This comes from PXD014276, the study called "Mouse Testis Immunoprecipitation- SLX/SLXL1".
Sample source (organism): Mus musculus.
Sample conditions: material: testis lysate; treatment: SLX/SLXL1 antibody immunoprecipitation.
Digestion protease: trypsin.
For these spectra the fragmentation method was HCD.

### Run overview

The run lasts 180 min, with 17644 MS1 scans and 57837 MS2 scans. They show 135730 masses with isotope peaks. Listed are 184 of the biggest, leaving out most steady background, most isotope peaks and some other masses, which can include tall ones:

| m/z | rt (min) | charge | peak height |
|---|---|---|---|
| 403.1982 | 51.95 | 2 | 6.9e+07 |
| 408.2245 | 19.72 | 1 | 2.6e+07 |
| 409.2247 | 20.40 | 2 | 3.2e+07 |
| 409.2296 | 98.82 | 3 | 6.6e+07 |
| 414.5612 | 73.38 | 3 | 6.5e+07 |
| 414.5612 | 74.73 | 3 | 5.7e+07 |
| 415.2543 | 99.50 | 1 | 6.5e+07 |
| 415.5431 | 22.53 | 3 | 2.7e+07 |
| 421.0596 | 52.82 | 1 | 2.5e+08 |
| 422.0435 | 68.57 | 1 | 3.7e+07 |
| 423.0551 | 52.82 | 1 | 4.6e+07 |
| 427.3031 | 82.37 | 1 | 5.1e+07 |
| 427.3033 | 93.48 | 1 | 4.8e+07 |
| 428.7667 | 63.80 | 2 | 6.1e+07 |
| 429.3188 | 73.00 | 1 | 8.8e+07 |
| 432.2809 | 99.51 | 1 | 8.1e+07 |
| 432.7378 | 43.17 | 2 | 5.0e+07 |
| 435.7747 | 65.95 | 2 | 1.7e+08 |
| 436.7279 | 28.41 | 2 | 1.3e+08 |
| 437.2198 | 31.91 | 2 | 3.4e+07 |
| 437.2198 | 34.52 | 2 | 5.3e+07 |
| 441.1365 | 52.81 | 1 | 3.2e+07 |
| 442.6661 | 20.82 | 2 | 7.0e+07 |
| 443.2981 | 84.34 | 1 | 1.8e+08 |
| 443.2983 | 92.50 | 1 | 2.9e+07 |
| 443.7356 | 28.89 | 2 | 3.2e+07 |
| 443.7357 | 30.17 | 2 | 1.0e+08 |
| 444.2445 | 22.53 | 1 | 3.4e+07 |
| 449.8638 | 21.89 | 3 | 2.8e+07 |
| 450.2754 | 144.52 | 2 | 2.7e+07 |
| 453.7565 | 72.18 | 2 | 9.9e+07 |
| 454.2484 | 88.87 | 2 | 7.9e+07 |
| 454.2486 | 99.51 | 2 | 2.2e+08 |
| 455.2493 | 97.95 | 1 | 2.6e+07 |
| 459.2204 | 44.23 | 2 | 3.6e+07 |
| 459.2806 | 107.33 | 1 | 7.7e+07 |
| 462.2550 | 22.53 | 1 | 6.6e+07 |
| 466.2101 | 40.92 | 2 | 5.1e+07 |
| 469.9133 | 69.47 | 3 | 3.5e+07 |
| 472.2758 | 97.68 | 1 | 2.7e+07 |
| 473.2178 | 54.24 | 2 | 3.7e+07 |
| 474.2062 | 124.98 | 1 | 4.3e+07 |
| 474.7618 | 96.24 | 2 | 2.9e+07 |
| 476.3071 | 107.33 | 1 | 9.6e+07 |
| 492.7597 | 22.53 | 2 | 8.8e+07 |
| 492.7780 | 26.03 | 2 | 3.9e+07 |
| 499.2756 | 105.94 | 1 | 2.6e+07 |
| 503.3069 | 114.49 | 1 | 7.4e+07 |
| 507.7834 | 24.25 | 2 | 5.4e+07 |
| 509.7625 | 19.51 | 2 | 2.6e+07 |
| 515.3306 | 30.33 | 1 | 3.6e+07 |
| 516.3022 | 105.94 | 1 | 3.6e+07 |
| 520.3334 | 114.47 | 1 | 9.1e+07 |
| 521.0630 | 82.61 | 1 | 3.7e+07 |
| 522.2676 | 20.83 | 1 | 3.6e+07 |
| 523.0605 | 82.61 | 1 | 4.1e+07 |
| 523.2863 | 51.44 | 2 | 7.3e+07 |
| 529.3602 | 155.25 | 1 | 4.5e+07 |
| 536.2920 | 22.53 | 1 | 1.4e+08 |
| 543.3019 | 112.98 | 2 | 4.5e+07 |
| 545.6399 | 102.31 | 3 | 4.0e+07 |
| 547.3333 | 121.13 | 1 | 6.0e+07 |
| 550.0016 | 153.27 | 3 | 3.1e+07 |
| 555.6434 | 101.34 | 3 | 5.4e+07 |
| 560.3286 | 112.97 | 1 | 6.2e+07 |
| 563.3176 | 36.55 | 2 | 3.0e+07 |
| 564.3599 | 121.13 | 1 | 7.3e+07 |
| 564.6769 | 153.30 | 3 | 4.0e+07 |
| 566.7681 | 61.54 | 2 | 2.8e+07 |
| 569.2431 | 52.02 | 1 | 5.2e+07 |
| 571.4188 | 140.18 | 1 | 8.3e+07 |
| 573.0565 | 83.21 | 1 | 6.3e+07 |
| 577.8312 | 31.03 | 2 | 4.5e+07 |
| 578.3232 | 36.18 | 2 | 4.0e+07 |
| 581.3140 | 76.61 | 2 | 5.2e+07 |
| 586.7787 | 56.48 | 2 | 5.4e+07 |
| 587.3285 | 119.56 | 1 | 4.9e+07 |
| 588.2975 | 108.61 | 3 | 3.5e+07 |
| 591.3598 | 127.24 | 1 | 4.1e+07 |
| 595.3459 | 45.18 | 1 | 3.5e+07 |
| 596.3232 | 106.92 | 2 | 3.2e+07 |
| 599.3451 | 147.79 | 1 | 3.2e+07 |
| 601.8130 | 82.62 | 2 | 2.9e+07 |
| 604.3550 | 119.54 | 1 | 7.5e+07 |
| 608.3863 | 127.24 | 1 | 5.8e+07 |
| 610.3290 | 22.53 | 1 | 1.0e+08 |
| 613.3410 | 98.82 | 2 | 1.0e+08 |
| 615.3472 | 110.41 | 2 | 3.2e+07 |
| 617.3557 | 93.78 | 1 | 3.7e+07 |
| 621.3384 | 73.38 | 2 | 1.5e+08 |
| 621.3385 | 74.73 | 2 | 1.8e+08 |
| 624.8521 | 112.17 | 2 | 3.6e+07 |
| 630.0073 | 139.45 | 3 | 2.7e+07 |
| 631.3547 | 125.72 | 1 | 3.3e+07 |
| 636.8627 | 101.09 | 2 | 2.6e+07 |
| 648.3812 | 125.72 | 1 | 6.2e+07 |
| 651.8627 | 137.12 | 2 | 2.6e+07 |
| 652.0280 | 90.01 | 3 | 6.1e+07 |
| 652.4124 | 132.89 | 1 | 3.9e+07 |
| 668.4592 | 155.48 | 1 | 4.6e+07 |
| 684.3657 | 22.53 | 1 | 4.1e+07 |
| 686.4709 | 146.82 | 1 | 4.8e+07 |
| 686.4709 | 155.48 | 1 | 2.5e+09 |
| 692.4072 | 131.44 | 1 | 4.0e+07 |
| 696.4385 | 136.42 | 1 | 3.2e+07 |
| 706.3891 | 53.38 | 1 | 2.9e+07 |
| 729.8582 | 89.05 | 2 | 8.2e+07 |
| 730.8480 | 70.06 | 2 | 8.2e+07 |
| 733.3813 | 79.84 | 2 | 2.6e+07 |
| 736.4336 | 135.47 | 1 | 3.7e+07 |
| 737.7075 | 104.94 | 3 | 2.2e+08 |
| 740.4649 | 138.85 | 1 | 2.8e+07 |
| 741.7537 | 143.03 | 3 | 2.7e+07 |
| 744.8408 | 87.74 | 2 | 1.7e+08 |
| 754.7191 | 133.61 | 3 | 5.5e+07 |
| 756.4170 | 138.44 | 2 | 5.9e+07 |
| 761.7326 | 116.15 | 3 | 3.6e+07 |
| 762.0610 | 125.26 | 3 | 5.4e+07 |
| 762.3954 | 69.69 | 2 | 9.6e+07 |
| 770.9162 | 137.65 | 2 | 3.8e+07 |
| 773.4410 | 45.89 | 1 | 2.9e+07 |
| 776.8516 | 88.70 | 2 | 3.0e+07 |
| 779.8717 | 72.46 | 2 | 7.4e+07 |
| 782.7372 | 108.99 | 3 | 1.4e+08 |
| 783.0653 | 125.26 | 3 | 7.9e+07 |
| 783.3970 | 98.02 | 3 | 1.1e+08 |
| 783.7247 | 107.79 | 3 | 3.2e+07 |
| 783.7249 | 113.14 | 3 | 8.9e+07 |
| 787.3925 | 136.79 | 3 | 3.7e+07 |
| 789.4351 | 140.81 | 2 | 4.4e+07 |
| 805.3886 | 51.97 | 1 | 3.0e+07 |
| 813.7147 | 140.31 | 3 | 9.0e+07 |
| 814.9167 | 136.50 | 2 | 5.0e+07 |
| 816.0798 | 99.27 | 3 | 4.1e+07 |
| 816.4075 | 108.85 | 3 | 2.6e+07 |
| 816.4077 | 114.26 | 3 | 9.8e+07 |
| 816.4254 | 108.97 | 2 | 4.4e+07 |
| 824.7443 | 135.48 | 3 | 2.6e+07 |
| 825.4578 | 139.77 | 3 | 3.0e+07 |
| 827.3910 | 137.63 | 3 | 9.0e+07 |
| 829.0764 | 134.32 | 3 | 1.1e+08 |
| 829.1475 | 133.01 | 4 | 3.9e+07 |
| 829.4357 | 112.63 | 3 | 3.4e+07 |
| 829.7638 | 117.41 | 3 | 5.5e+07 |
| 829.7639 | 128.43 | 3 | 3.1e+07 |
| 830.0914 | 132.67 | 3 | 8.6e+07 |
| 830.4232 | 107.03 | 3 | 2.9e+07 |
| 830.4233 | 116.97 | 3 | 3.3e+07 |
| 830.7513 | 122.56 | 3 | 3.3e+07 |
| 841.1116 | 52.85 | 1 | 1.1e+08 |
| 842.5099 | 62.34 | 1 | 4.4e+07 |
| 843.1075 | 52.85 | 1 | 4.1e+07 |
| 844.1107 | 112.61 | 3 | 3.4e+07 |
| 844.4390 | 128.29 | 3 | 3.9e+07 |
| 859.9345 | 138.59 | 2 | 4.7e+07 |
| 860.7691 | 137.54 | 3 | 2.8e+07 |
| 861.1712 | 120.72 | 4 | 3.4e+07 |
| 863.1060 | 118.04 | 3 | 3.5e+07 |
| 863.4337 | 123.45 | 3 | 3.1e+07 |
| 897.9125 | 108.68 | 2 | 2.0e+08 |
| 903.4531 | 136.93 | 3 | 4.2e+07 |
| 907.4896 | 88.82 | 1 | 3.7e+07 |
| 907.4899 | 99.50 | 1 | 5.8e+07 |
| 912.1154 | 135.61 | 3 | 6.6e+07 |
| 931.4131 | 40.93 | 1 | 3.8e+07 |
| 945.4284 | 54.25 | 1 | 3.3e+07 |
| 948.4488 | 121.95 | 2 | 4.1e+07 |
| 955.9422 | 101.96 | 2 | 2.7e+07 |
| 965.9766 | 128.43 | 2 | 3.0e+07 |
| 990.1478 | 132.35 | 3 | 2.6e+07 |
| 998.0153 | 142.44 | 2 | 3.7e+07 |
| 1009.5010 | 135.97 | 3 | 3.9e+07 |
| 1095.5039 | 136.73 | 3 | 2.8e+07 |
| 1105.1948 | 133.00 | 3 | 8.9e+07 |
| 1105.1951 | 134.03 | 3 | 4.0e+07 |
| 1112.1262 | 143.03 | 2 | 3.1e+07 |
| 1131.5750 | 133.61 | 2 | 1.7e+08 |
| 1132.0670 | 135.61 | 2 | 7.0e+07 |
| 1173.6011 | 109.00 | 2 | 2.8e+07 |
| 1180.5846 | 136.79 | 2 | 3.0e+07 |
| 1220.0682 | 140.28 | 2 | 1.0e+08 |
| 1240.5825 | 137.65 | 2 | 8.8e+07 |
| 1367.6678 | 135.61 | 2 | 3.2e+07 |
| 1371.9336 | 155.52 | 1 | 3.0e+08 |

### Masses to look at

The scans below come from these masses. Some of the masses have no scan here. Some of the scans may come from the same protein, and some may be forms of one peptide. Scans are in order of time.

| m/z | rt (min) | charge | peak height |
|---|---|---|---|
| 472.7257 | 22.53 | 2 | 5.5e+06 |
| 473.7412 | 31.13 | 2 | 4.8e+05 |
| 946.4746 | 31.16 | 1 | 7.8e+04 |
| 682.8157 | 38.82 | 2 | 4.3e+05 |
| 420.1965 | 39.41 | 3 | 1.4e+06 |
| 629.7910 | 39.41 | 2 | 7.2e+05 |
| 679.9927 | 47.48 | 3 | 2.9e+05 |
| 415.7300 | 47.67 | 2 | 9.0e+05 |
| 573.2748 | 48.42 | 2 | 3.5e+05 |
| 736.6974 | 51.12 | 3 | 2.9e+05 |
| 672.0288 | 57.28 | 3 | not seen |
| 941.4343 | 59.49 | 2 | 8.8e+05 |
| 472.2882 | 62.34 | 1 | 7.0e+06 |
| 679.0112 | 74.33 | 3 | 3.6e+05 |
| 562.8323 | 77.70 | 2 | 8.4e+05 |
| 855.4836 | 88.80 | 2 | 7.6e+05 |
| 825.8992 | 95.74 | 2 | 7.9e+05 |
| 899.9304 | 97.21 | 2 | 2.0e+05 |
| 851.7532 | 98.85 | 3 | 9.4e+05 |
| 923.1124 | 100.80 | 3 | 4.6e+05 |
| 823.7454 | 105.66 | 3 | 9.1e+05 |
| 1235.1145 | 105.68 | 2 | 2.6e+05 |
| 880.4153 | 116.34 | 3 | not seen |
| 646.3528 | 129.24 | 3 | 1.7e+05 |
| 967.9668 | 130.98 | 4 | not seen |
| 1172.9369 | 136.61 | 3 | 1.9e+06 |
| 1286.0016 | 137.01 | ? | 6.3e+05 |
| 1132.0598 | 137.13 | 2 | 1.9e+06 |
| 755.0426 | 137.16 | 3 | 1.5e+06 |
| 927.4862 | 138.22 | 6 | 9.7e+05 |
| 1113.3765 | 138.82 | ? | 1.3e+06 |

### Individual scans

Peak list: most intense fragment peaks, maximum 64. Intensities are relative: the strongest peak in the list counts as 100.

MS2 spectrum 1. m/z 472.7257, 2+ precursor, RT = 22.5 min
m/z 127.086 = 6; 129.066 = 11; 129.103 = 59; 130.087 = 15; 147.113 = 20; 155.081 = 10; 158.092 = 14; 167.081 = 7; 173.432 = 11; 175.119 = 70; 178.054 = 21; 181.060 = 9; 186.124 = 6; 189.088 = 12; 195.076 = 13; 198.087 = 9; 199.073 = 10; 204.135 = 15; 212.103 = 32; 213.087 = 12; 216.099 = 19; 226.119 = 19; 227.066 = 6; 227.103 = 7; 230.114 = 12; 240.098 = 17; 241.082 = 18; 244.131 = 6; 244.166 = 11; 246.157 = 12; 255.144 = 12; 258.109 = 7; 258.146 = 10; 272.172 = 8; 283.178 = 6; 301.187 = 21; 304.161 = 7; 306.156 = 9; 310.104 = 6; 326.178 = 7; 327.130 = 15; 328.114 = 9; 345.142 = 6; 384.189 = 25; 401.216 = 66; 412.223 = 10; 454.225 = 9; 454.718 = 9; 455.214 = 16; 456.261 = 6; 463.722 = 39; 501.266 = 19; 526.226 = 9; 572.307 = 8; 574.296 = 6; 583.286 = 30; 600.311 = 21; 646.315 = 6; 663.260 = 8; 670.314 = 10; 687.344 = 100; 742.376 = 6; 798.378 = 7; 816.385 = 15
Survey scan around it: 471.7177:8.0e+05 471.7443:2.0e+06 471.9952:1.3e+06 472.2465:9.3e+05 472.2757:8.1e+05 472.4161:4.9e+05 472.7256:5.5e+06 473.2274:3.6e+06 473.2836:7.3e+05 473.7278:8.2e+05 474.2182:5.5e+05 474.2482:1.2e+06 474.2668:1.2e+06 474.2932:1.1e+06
Fragment assignments:
175.119 → y1+
304.161 → y2+
401.216 → y3+
600.311 → y5+
687.344 → y6+
816.385 → y7+
258.109 → b2+
345.142 → b3+
158.092 → y1-NH3+
384.189 → y3-NH3+
583.286 → y5-NH3+
670.314 → y6-NH3+
798.378 → y7-H2O+
240.098 → b2-H2O+
241.082 → b2-NH3+
327.130 → b3-H2O+
328.114 → b3-NH3+
526.226 → b5-H2O+
230.114 → a2+
463.722 → precursor-H2O++
198.087 → internal-SQ-H2O
216.099 → internal-SQ
227.103 → internal-PE
Ranked matches:
* QESQAPER (prob. 0.99)
Source protein: Spindle and centriole-associated protein 1 (Spice1, Q8C804)

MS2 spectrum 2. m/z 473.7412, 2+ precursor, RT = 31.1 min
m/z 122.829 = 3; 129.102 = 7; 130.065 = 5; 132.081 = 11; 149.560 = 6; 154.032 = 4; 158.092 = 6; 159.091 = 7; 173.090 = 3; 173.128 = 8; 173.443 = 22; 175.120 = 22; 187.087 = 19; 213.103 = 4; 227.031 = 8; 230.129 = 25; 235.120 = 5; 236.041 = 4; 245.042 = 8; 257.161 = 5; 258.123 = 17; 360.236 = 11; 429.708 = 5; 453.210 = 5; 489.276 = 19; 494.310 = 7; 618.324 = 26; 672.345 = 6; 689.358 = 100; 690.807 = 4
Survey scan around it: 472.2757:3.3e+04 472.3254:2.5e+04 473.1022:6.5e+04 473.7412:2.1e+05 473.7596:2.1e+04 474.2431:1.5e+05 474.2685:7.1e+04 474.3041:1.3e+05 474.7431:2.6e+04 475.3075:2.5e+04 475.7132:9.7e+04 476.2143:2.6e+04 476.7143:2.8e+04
Fragment assignments:
175.120 → y1+
360.236 → y3+
489.276 → y4+
618.324 → y5+
689.358 → y6+
258.123 → b2+
158.092 → y1-NH3+
429.708 → y7-NH3++
230.129 → a2+
159.091 → immonium W
Ranked matches:
* AWAEEGKR (prob. 0.99)
Source protein: Spindle and centriole-associated protein 1 (Spice1, Q8C804)

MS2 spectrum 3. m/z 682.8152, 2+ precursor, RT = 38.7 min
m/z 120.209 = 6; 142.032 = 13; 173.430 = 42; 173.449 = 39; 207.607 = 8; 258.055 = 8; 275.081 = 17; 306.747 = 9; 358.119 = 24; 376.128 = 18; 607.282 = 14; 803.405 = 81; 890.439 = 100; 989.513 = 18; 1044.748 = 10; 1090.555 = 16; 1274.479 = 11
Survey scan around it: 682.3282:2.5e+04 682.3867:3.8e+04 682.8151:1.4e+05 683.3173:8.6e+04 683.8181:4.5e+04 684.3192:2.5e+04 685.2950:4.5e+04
Fragment assignments:
607.282 → y6+
803.405 → y8+
890.439 → y9+
989.513 → y10+
1090.555 → y11+
275.081 → b2+
376.128 → b3+
258.055 → b2-NH3+
358.119 → b3-H2O+
Ranked matches:
* C[+57.0215]NTVSPVSGNSSR (prob. 0.90)
Source protein: Spindle and centriole-associated protein 1 (Spice1, Q8C804)

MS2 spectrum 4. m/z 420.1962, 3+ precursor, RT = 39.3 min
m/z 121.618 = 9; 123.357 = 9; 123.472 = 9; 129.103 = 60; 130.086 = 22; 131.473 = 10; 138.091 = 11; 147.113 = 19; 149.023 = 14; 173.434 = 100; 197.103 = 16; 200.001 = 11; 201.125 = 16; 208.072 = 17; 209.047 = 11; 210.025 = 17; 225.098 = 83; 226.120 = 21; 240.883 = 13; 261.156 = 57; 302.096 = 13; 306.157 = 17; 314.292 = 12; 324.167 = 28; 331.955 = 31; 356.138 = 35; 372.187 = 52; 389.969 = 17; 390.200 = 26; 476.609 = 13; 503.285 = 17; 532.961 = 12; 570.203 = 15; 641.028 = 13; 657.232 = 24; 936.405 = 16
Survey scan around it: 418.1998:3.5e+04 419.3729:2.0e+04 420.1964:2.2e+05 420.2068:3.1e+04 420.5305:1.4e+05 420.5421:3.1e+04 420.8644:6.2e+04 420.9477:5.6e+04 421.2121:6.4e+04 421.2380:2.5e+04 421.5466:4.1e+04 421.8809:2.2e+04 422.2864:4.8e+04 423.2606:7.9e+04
Fragment assignments:
147.113 → y1+
261.156 → y2+
390.200 → y3+
503.285 → y4+
324.167 → b3+
129.103 → y1-H2O+
130.086 → y1-NH3+
372.187 → y3-H2O+
306.157 → b3-H2O+
302.096 → internal-GED
356.138 → internal-SHM
Ranked matches:
* VSHMGEDLENK (prob. 0.99)
Source protein: Spindle and centriole-associated protein 1 (Spice1, Q8C804)

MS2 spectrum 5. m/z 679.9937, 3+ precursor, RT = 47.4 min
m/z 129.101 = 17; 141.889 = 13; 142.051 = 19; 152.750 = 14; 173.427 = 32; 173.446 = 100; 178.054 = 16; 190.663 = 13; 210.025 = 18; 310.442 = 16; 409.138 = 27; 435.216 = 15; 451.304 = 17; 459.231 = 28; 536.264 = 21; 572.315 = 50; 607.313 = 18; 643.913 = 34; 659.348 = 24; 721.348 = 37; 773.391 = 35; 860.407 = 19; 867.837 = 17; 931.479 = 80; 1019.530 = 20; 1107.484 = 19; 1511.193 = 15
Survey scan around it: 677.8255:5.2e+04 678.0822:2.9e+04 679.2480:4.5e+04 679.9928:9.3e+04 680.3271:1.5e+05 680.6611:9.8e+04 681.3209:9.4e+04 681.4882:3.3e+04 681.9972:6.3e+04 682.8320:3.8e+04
Fragment assignments:
435.216 → y5+
536.264 → y6+
607.313 → y7+
721.348 → y8+
931.479 → y10+
459.231 → b5+
572.315 → b6+
659.348 → b7+
773.391 → b8+
1107.484 → b11+
129.101 → y1-H2O+
Ranked matches:
* RSSGAISNSC[+57.0215]SPLNATSGSGK (prob. 0.99)
Source protein: Spindle and centriole-associated protein 1 (Spice1, Q8C804)

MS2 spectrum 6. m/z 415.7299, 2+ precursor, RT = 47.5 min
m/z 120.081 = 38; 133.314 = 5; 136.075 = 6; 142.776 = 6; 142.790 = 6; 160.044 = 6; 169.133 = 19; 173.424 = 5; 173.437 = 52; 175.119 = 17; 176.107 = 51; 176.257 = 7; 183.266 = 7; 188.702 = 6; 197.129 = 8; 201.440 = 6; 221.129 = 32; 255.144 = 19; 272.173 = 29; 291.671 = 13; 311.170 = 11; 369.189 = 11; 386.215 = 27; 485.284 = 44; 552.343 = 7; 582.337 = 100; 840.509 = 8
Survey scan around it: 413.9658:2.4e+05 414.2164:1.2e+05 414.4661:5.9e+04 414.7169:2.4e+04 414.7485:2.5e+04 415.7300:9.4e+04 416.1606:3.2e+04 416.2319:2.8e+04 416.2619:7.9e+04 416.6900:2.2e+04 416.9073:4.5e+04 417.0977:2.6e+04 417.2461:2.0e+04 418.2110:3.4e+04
Fragment assignments:
175.119 → y1+
272.173 → y2+
386.215 → y3+
485.284 → y4+
582.337 → y5+
291.671 → y5++
255.144 → y2-NH3+
369.189 → y3-NH3+
221.129 → a2+
169.133 → internal-PV-CO
197.129 → internal-PV
311.170 → internal-PVN
120.081 → immonium F
Ranked matches:
* FTPVNPR (prob. 0.99)
Source protein: Spindle and centriole-associated protein 1 (Spice1, Q8C804)

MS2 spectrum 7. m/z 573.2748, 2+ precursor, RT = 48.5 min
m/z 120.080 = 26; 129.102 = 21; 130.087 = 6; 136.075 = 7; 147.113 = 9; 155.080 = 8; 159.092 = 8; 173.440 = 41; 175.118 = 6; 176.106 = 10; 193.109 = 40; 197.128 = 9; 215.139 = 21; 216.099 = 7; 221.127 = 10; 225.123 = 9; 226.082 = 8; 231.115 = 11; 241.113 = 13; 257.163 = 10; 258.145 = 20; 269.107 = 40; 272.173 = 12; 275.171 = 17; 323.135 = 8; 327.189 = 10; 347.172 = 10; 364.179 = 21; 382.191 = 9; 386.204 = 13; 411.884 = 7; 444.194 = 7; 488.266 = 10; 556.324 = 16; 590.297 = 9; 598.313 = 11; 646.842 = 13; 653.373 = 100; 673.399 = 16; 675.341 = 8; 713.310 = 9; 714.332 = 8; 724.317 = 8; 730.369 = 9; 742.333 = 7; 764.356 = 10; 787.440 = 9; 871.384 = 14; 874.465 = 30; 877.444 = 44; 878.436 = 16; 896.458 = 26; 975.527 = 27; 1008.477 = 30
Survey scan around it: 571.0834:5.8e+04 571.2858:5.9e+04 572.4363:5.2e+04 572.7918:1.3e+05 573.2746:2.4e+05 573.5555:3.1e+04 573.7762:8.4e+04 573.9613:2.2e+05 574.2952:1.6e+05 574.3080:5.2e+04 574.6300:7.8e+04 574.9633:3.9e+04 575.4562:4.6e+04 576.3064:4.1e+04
Fragment assignments:
147.113 → y1+
275.171 → y2+
590.297 → y4+
764.356 → y6+
877.444 → y7+
1008.477 → y8+
269.107 → b2+
382.191 → b3+
742.333 → b6+
871.384 → b7+
129.102 → y1-H2O+
130.087 → y1-NH3+
257.163 → y2-H2O+
258.145 → y2-NH3+
386.204 → y3-H2O+
364.179 → b3-H2O+
724.317 → b6-H2O+
241.113 → a2+
159.092 → immonium W
Ranked matches:
* HMISSWEQK (prob. 0.99)
Source protein: a variant or close relative of Tubulin polyglutamylase complex subunit 2 (Tpgs2, Q66JT5)

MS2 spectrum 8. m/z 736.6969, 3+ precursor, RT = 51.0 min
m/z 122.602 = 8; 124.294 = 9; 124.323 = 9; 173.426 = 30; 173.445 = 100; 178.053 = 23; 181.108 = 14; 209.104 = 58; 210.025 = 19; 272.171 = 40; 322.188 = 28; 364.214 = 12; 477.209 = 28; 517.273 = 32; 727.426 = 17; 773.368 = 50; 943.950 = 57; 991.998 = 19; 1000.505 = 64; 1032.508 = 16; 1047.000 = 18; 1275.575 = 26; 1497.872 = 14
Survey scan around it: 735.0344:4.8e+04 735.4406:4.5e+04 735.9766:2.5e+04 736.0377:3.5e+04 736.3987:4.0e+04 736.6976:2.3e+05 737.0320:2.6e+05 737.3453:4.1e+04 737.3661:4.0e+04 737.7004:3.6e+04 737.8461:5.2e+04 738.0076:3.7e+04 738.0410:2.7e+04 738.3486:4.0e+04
Fragment assignments:
272.171 → y2+
727.426 → y6+
364.214 → y6++
773.368 → y15++
943.950 → y18++
1000.505 → y19++
209.104 → b2+
322.188 → b3+
991.998 → y19-NH3++
181.108 → a2+
Ranked matches:
* AHLNNITSSGGEQGDGLREPR (prob. 0.90)
Source protein: Spindle and centriole-associated protein 1 (Spice1, Q8C804)

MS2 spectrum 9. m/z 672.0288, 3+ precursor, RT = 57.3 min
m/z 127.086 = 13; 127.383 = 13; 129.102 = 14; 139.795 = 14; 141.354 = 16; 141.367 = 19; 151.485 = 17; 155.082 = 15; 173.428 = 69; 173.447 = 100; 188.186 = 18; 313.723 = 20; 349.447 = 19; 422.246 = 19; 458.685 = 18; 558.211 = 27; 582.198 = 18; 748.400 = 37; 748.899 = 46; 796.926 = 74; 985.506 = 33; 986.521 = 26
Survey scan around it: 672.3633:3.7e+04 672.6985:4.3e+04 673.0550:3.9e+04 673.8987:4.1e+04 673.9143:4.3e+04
Fragment assignments:
985.506 → y10+
748.400 → y15++
796.926 → y16++
155.082 → b2+
422.246 → b5+
127.086 → a2+
748.899 → y15++ isotope
Ranked matches:
* GPGPLPPPTSKPTTGSGNPVR (prob. 0.60)
Source protein: Tubulin polyglutamylase complex subunit 2 (Tpgs2, Q66JT5), if the peptide is right

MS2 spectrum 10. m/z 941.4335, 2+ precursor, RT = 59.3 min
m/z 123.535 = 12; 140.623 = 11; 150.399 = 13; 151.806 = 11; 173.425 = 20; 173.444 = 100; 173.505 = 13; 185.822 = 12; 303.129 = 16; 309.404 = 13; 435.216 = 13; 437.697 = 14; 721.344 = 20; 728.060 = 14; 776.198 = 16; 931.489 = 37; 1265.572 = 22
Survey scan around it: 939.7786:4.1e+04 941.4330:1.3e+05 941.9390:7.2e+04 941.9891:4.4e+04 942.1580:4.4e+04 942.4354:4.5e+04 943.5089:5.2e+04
Compared with scan 5, this peptide measures about 156.11 Da lighter. Shared peaks include that scan's y5+, y8+ and y10+. Shifted by that mass: that scan's b5+ to 303.129 (b4+ here).
Fragment assignments:
435.216 → y5+
721.344 → y8+
931.489 → y10+
1265.572 → y13+
303.129 → b4+
Ranked matches:
* SSGAISNSC[+57.0215]SPLNATSGSGK (prob. 0.90)
Source protein: Spindle and centriole-associated protein 1 (Spice1, Q8C804)

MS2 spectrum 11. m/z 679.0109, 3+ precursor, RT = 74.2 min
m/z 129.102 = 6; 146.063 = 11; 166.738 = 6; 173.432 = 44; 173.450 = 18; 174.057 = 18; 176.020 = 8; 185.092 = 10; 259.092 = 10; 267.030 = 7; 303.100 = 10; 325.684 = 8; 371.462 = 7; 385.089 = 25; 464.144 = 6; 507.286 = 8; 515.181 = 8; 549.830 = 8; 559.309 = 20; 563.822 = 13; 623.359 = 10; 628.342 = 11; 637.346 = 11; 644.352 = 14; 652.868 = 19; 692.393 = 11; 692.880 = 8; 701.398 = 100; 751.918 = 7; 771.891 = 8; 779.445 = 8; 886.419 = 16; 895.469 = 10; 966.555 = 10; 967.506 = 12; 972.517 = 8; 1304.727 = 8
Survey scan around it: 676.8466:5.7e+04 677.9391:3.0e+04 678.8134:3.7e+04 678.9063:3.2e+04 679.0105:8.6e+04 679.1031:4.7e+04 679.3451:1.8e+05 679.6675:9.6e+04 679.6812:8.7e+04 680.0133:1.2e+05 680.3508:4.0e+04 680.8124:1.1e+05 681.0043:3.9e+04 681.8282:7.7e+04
Fragment assignments:
1304.727 → y12+
652.868 → y12++
701.398 → y13++
751.918 → y14++
174.057 → b1+
303.100 → b2+
129.102 → y1-H2O+
644.352 → y12-NH3++
692.393 → y13-H2O++
692.880 → y13-NH3++
515.181 → b4-H2O+
146.063 → a1+
259.092 → internal-EE
Ranked matches:
* [+42.0106]-MEETTPPLQAGSKPHLEK (prob. 0.90)
Source protein: Tubulin polyglutamylase complex subunit 2 (Tpgs2, Q66JT5)

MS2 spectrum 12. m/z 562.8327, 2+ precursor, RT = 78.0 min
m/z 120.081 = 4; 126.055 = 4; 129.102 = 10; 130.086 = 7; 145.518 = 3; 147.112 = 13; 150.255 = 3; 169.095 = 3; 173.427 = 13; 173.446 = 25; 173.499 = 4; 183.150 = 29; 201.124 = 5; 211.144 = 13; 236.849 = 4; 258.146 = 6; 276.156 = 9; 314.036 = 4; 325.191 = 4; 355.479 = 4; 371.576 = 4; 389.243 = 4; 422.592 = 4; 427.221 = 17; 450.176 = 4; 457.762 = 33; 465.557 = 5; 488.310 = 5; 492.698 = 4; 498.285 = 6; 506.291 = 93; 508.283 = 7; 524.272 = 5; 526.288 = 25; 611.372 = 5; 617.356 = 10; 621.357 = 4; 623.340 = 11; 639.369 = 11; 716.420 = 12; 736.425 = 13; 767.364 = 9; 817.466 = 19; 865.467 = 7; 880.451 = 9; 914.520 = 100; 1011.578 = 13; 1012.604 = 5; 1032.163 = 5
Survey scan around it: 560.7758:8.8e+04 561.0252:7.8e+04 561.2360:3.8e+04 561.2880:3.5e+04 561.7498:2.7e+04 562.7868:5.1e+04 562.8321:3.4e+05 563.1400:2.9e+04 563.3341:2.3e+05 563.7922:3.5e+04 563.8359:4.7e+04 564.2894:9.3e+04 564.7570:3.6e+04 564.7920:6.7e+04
Fragment assignments:
147.112 → y1+
276.156 → y2+
389.243 → y3+
488.310 → y4+
617.356 → y5+
716.420 → y6+
817.466 → y7+
914.520 → y8+
457.762 → y8++
1011.578 → y9+
506.291 → y9++
211.144 → b2+
736.425 → b7+
129.102 → y1-H2O+
130.086 → y1-NH3+
258.146 → y2-H2O+
183.150 → a2+
201.124 → internal-TV
427.221 → internal-PTVE
524.272 → internal-PPTVE
526.288 → internal-PTVEV
623.340 → internal-PPTVEV
639.369 → internal-PTVEVI
Ranked matches:
* IPPTVEVIEK (prob. 0.99)
Source protein: Spindle and centriole-associated protein 1 (Spice1, Q8C804)

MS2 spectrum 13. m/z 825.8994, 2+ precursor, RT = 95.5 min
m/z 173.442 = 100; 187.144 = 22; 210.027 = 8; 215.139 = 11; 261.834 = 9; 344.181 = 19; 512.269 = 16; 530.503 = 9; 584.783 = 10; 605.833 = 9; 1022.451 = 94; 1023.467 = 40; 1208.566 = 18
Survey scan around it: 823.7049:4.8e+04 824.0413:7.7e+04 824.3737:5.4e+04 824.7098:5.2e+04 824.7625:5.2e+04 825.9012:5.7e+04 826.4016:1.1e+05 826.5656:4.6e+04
Fragment assignments:
1022.451 → y10+
1208.566 → y12+
215.139 → b2+
344.181 → b3+
512.269 → b5-H2O+
187.144 → a2+
Ranked matches:
* TIEVSVPGMEASESSK (prob. 0.90)
Source protein: Spindle and centriole-associated protein 1 (Spice1, Q8C804)

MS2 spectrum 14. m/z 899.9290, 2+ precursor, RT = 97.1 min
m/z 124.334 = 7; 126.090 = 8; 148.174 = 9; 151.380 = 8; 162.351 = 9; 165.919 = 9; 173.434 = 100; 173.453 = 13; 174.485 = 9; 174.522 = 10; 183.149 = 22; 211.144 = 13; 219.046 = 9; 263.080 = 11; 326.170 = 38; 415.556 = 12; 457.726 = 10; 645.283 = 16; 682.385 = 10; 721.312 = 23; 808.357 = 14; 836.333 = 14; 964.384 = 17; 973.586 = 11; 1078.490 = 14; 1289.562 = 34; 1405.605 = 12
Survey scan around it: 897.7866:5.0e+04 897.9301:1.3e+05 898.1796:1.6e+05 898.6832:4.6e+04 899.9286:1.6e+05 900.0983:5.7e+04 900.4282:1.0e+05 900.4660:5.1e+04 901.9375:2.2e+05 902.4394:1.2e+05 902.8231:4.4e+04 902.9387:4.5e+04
Fragment assignments:
721.312 → y6+
836.333 → y7+
964.384 → y8+
1289.562 → y11+
645.283 → y11++
326.170 → internal-PID
Ranked matches:
* ALPIDPDIQN[+0.9840]SSEENR (prob. 0.90)
Source protein: Spindle and centriole-associated protein 1 (Spice1, Q8C804)

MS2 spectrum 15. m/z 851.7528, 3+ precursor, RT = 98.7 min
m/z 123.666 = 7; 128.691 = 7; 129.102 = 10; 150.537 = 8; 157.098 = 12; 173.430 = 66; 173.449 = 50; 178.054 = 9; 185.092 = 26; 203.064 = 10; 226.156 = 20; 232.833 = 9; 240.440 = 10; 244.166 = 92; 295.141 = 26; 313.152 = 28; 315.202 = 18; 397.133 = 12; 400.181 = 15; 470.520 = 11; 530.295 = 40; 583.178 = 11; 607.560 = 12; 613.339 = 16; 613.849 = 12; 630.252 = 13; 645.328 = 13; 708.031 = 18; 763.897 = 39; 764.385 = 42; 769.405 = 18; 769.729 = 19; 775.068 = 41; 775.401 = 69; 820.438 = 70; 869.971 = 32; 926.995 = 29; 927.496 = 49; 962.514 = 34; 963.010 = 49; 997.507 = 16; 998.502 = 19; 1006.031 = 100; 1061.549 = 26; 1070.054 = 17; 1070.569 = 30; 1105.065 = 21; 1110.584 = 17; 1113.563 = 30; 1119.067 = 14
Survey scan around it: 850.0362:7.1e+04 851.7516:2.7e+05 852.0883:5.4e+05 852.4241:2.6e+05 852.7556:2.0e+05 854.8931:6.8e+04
Fragment assignments: nothing assigned
Ranked matches: unassigned

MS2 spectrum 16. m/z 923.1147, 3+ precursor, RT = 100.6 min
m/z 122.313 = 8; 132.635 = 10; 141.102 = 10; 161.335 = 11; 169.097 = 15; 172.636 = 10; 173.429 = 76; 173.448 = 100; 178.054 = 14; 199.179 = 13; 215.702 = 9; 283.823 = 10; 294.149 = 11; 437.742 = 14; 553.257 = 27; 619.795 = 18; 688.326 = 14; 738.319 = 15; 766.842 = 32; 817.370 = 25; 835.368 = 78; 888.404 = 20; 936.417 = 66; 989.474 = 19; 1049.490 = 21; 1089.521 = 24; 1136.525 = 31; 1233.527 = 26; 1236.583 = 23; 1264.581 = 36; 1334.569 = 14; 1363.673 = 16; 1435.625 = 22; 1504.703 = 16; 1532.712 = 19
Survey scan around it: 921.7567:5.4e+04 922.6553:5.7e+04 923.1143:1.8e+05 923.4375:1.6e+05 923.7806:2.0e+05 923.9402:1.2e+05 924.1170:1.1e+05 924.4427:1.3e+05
Fragment assignments:
738.319 → y6+
835.368 → y7+
936.417 → y8+
1049.490 → y9+
1136.525 → y10+
1264.581 → y11+
1363.673 → y12+
688.326 → b7+
1089.521 → b11+
1236.583 → b12+
888.404 → y16-NH3++
Ranked matches:
* KQGSASEVSTNFPAVQSLTPSSMEER (prob. 0.90)
Source protein: Spindle and centriole-associated protein 1 (Spice1, Q8C804)

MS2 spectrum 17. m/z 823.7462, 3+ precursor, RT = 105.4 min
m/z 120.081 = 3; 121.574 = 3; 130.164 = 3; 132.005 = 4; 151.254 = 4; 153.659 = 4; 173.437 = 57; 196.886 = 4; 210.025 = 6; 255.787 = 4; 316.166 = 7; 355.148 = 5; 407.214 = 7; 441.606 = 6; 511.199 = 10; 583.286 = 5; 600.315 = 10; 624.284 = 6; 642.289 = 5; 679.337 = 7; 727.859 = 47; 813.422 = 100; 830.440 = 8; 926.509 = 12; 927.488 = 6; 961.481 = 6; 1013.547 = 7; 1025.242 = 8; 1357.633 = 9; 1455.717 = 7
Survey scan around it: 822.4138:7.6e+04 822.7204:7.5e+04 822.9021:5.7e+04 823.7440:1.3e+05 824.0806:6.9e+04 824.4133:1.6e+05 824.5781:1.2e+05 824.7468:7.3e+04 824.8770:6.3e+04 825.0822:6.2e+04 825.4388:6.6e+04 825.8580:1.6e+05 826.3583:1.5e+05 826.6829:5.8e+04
Fragment assignments:
813.422 → y7+
407.214 → y7++
926.509 → y8+
1013.547 → y9+
679.337 → y12++
727.859 → y13++
600.315 → b6+
583.286 → b6-NH3+
316.166 → internal-PAF
642.289 → internal-PPC[+57.0215]SSL
120.081 → immonium F
Ranked matches:
* GQPAFVSLSQPPC[+57.0215]SSLPSTQQPR (prob. 0.90)
Source protein: Spindle and centriole-associated protein 1 (Spice1, Q8C804)

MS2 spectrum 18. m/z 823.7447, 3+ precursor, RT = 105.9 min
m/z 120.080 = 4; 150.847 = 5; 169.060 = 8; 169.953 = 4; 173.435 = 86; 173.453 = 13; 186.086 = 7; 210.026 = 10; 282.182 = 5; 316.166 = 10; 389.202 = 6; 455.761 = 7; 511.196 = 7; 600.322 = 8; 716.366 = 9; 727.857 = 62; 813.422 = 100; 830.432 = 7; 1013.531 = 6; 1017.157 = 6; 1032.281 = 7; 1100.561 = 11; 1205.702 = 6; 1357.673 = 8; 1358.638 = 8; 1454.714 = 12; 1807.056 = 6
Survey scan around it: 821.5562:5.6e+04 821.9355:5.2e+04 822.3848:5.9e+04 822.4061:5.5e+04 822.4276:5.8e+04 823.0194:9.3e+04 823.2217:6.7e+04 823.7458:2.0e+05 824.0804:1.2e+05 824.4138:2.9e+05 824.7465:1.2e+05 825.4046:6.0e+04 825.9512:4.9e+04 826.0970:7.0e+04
The same precursor as scan 17. The peaks in common include scan 17's b6+, y7+, y9+ and y13++.
Fragment assignments:
716.366 → y6+
813.422 → y7+
1013.531 → y9+
1100.561 → y10+
1357.673 → y12+
1454.714 → y13+
727.857 → y13++
186.086 → b2+
600.322 → b6+
169.060 → b2-NH3+
316.166 → internal-PAF
120.080 → immonium F
Ranked matches:
* GQPAFVSLSQPPC[+57.0215]SSLPSTQQPR (prob. 0.90)
Source protein: Spindle and centriole-associated protein 1 (Spice1, Q8C804)

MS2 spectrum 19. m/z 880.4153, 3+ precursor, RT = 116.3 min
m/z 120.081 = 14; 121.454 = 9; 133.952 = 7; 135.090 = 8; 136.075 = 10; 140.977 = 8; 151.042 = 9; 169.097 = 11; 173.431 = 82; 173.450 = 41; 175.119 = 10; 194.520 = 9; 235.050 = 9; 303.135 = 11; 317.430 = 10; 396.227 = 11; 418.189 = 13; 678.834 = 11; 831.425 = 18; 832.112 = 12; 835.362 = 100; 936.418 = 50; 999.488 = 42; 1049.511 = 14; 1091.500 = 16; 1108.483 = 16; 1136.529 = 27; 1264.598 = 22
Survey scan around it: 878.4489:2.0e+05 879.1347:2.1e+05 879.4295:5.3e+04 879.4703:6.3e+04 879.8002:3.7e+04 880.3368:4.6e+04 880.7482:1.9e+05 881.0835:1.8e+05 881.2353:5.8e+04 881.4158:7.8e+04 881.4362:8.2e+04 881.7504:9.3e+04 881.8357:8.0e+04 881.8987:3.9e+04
Compared with scan 16, this peptide measures about 128.10 Da lighter. The peaks in common include scan 16's y7+, y8+, y9+, y10+ and y11+. Moved by the same mass: that scan's b12+ to 1108.483 (b11+ here).
Fragment assignments:
175.119 → y1+
835.362 → y7+
418.189 → y7++
936.418 → y8+
1049.511 → y9+
1136.529 → y10+
1264.598 → y11+
1108.483 → b11+
169.097 → internal-PA
303.135 → internal-STN
396.227 → internal-PAVQ
120.081 → immonium F
Ranked matches:
* QGSASEVSTNFPAVQSLTPSSMEER (prob. 0.90)
Source protein: Spindle and centriole-associated protein 1 (Spice1, Q8C804)

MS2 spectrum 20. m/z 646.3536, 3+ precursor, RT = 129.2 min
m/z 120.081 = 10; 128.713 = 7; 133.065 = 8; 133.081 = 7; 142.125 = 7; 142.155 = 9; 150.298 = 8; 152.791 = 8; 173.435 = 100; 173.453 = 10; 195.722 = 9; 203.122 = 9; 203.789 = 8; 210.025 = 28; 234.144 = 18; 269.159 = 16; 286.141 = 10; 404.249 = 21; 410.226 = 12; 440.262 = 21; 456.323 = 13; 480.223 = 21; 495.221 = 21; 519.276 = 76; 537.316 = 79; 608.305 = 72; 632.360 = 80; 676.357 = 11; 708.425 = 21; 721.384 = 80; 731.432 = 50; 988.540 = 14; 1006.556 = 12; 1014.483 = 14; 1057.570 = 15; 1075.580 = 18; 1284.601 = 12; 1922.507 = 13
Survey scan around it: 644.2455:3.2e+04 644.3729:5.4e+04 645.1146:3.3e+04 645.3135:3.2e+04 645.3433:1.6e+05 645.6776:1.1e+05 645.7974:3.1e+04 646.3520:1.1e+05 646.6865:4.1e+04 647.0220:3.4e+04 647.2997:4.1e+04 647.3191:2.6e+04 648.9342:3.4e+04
Fragment assignments:
234.144 → y2+
404.249 → y4+
519.276 → y5+
632.360 → y6+
731.432 → y7+
495.221 → b4+
608.305 → b5+
721.384 → b6+
988.540 → b9+
1075.580 → b10+
1057.570 → b10-H2O+
286.141 → internal-IN[+0.9840]G
Ranked matches:
* LDEHIIPLGSMVIN[+0.9840]GISK (prob. 0.99)
Source protein: Tubulin polyglutamylase complex subunit 2 (Tpgs2, Q66JT5)

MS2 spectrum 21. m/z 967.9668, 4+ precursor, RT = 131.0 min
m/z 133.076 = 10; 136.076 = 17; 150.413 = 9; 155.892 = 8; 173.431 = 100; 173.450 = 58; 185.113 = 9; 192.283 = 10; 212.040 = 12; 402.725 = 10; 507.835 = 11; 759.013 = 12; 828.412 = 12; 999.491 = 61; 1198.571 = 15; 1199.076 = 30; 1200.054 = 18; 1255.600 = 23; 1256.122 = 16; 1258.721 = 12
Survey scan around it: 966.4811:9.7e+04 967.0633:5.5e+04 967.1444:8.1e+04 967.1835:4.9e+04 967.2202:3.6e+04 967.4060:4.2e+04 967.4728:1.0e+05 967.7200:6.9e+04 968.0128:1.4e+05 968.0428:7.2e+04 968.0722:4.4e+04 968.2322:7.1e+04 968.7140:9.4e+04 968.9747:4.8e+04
Fragment assignments: nothing assigned
Ranked matches: no reliable match

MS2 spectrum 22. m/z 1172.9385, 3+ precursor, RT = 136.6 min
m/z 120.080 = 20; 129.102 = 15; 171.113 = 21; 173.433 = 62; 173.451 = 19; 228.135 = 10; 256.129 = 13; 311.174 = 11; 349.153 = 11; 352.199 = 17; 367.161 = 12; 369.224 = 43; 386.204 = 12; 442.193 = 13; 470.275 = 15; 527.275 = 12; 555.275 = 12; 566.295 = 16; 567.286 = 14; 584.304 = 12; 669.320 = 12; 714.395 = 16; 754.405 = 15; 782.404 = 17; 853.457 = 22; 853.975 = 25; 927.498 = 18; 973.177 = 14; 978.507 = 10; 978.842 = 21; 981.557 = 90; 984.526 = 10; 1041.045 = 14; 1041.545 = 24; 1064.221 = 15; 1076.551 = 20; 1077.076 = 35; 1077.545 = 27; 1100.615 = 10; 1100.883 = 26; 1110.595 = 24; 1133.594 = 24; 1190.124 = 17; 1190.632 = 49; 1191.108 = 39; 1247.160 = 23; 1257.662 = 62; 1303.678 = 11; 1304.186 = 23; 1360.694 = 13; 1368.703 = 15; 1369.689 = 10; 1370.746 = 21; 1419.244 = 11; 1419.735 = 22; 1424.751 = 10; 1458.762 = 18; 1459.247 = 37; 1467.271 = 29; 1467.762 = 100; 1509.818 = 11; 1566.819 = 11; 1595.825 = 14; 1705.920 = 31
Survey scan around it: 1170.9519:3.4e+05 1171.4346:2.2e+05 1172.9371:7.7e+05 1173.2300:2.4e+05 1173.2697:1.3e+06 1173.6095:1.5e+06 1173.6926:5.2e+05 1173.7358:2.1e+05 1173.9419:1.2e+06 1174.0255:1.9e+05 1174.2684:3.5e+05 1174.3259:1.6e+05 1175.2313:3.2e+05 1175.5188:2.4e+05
Fragment assignments:
369.224 → y3+
470.275 → y4+
714.395 → y6+
981.557 → y9+
1110.595 → y10+
1257.662 → y11+
1370.746 → y12+
754.405 → y13++
1705.920 → y15+
853.457 → y15++
1041.045 → y18++
1076.551 → y19++
1190.124 → y21++
1303.678 → y23++
1467.271 → y26++
386.204 → b4+
584.304 → b6+
782.404 → b8+
352.199 → y3-NH3+
311.174 → b3-H2O+
566.295 → b6-H2O+
567.286 → b6-NH3+
171.113 → internal-AV
228.135 → internal-NL
256.129 → internal-GPT
442.193 → internal-PTEN
555.275 → internal-PTENL
669.320 → internal-PTENLN
120.080 → immonium F
1041.545 → y18++ isotope
1304.186 → y23++ isotope
Ranked matches:
* LSQGPTPTENLNLANNFPTHIFEPAVMLTPPR (prob. 0.99)
Source protein: Spindle and centriole-associated protein 1 (Spice1, Q8C804)

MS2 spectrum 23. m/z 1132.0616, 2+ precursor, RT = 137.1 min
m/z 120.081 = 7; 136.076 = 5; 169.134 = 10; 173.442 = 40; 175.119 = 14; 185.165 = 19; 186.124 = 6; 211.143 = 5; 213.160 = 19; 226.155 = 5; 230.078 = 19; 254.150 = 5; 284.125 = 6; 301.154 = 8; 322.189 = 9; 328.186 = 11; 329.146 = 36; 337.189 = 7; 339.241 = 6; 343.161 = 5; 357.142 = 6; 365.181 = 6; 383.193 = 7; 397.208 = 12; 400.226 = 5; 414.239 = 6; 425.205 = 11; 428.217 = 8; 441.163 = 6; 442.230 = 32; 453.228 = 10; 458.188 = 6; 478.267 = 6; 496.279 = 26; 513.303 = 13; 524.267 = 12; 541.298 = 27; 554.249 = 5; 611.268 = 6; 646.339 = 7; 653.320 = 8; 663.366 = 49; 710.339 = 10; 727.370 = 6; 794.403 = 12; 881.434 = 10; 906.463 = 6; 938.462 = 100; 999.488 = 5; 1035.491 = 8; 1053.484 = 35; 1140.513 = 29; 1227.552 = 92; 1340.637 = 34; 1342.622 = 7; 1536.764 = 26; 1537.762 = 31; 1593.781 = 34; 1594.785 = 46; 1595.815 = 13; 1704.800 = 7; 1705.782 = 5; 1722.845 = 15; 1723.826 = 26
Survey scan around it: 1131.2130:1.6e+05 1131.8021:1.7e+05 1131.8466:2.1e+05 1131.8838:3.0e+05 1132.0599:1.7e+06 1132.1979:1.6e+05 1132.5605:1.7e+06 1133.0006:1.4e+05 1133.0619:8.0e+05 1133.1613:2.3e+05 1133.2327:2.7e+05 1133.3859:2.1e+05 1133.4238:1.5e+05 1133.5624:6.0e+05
Fragment assignments:
175.119 → y1+
322.189 → y2+
453.228 → y3+
663.366 → y5+
794.403 → y6+
881.434 → y7+
938.462 → y8+
1053.484 → y9+
1140.513 → y10+
1227.552 → y11+
1340.637 → y12+
1536.764 → y14+
1593.781 → y15+
213.160 → b2+
328.186 → b3+
442.230 → b4+
541.298 → b5+
727.370 → b7+
646.339 → y5-NH3+
1704.800 → y16-H2O+
1705.782 → y16-NH3+
425.205 → b4-NH3+
524.267 → b5-NH3+
653.320 → b6-NH3+
710.339 → b7-NH3+
906.463 → b9-NH3+
185.165 → a2+
414.239 → a4+
513.303 → a5+
211.143 → internal-PL
230.078 → internal-DN
254.150 → internal-GPV
284.125 → internal-EGP
329.146 → internal-VDN
343.161 → internal-NVE
383.193 → internal-VEGP
428.217 → internal-VDNV
458.188 → internal-DNVE
120.081 → immonium F
1537.762 → y14+ isotope
1594.785 → y15+ isotope
Ranked matches:
* LVDNVEGPVISSN[+0.9840]GSMPLMFR (prob. 0.99)
Source protein: Spindle and centriole-associated protein 1 (Spice1, Q8C804)

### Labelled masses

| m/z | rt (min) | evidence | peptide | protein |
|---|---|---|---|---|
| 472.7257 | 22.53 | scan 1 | QESQAPER | Spice1 |
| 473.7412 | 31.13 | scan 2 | AWAEEGKR | Spice1 |
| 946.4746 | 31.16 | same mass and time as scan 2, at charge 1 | AWAEEGKR | Spice1 |
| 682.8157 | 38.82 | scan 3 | C[+57.0215]NTVSPVSGNSSR | Spice1 |
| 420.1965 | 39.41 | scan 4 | VSHMGEDLENK | Spice1 |
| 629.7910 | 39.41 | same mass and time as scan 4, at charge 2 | VSHMGEDLENK | Spice1 |
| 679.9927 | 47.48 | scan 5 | RSSGAISNSC[+57.0215]SPLNATSGSGK | Spice1 |
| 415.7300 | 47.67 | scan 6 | FTPVNPR | Spice1 |
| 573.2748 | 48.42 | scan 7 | HMISSWEQK | a variant or close relative of Tpgs2 |
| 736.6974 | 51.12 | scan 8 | AHLNNITSSGGEQGDGLREPR | Spice1 |
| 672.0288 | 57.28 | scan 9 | GPGPLPPPTSKPTTGSGNPVR (uncertain) | Tpgs2, if the peptide is right |
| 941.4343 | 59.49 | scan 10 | SSGAISNSC[+57.0215]SPLNATSGSGK | Spice1 |
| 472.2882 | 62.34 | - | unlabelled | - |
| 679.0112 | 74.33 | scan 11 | [+42.0106]-MEETTPPLQAGSKPHLEK | Tpgs2 |
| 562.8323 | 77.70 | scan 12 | IPPTVEVIEK | Spice1 |
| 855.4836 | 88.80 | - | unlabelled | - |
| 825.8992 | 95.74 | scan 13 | TIEVSVPGMEASESSK | Spice1 |
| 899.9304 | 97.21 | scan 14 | ALPIDPDIQN[+0.9840]SSEENR | Spice1 |
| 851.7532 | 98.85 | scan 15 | unlabelled | - |
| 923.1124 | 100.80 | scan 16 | KQGSASEVSTNFPAVQSLTPSSMEER | Spice1 |
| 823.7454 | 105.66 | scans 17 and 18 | GQPAFVSLSQPPC[+57.0215]SSLPSTQQPR | Spice1 |
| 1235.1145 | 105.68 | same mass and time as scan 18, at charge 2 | GQPAFVSLSQPPC[+57.0215]SSLPSTQQPR | Spice1 |
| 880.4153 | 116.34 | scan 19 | QGSASEVSTNFPAVQSLTPSSMEER | Spice1 |
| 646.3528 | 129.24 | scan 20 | LDEHIIPLGSMVIN[+0.9840]GISK | Tpgs2 |
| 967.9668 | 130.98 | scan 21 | unlabelled | - |
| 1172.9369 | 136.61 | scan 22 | LSQGPTPTENLNLANNFPTHIFEPAVMLTPPR | Spice1 |
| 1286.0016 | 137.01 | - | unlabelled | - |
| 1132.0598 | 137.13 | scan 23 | LVDNVEGPVISSN[+0.9840]GSMPLMFR | Spice1 |
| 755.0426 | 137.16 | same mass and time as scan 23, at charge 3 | LVDNVEGPVISSN[+0.9840]GSMPLMFR | Spice1 |
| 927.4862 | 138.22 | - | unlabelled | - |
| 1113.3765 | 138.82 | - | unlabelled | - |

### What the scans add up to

- Scans 1, 2, 3, 4, 5, 6, 8, 10, 12, 13, 14, 16, 17, 18, 19, 22 and 23: 16 peptides of Spindle and centriole-associated protein 1 (Spice1, Q8C804). These scans cover residues 463-470, 477-497, 513-544, 570-579, 587-602, 610-643, 688-734 and 777-841 of its 860 residues.
- Scans 7, 11 and 20: 3 peptides of Tubulin polyglutamylase complex subunit 2 (Tpgs2, Q66JT5) or of its close relatives. Scan 9 may belong here too.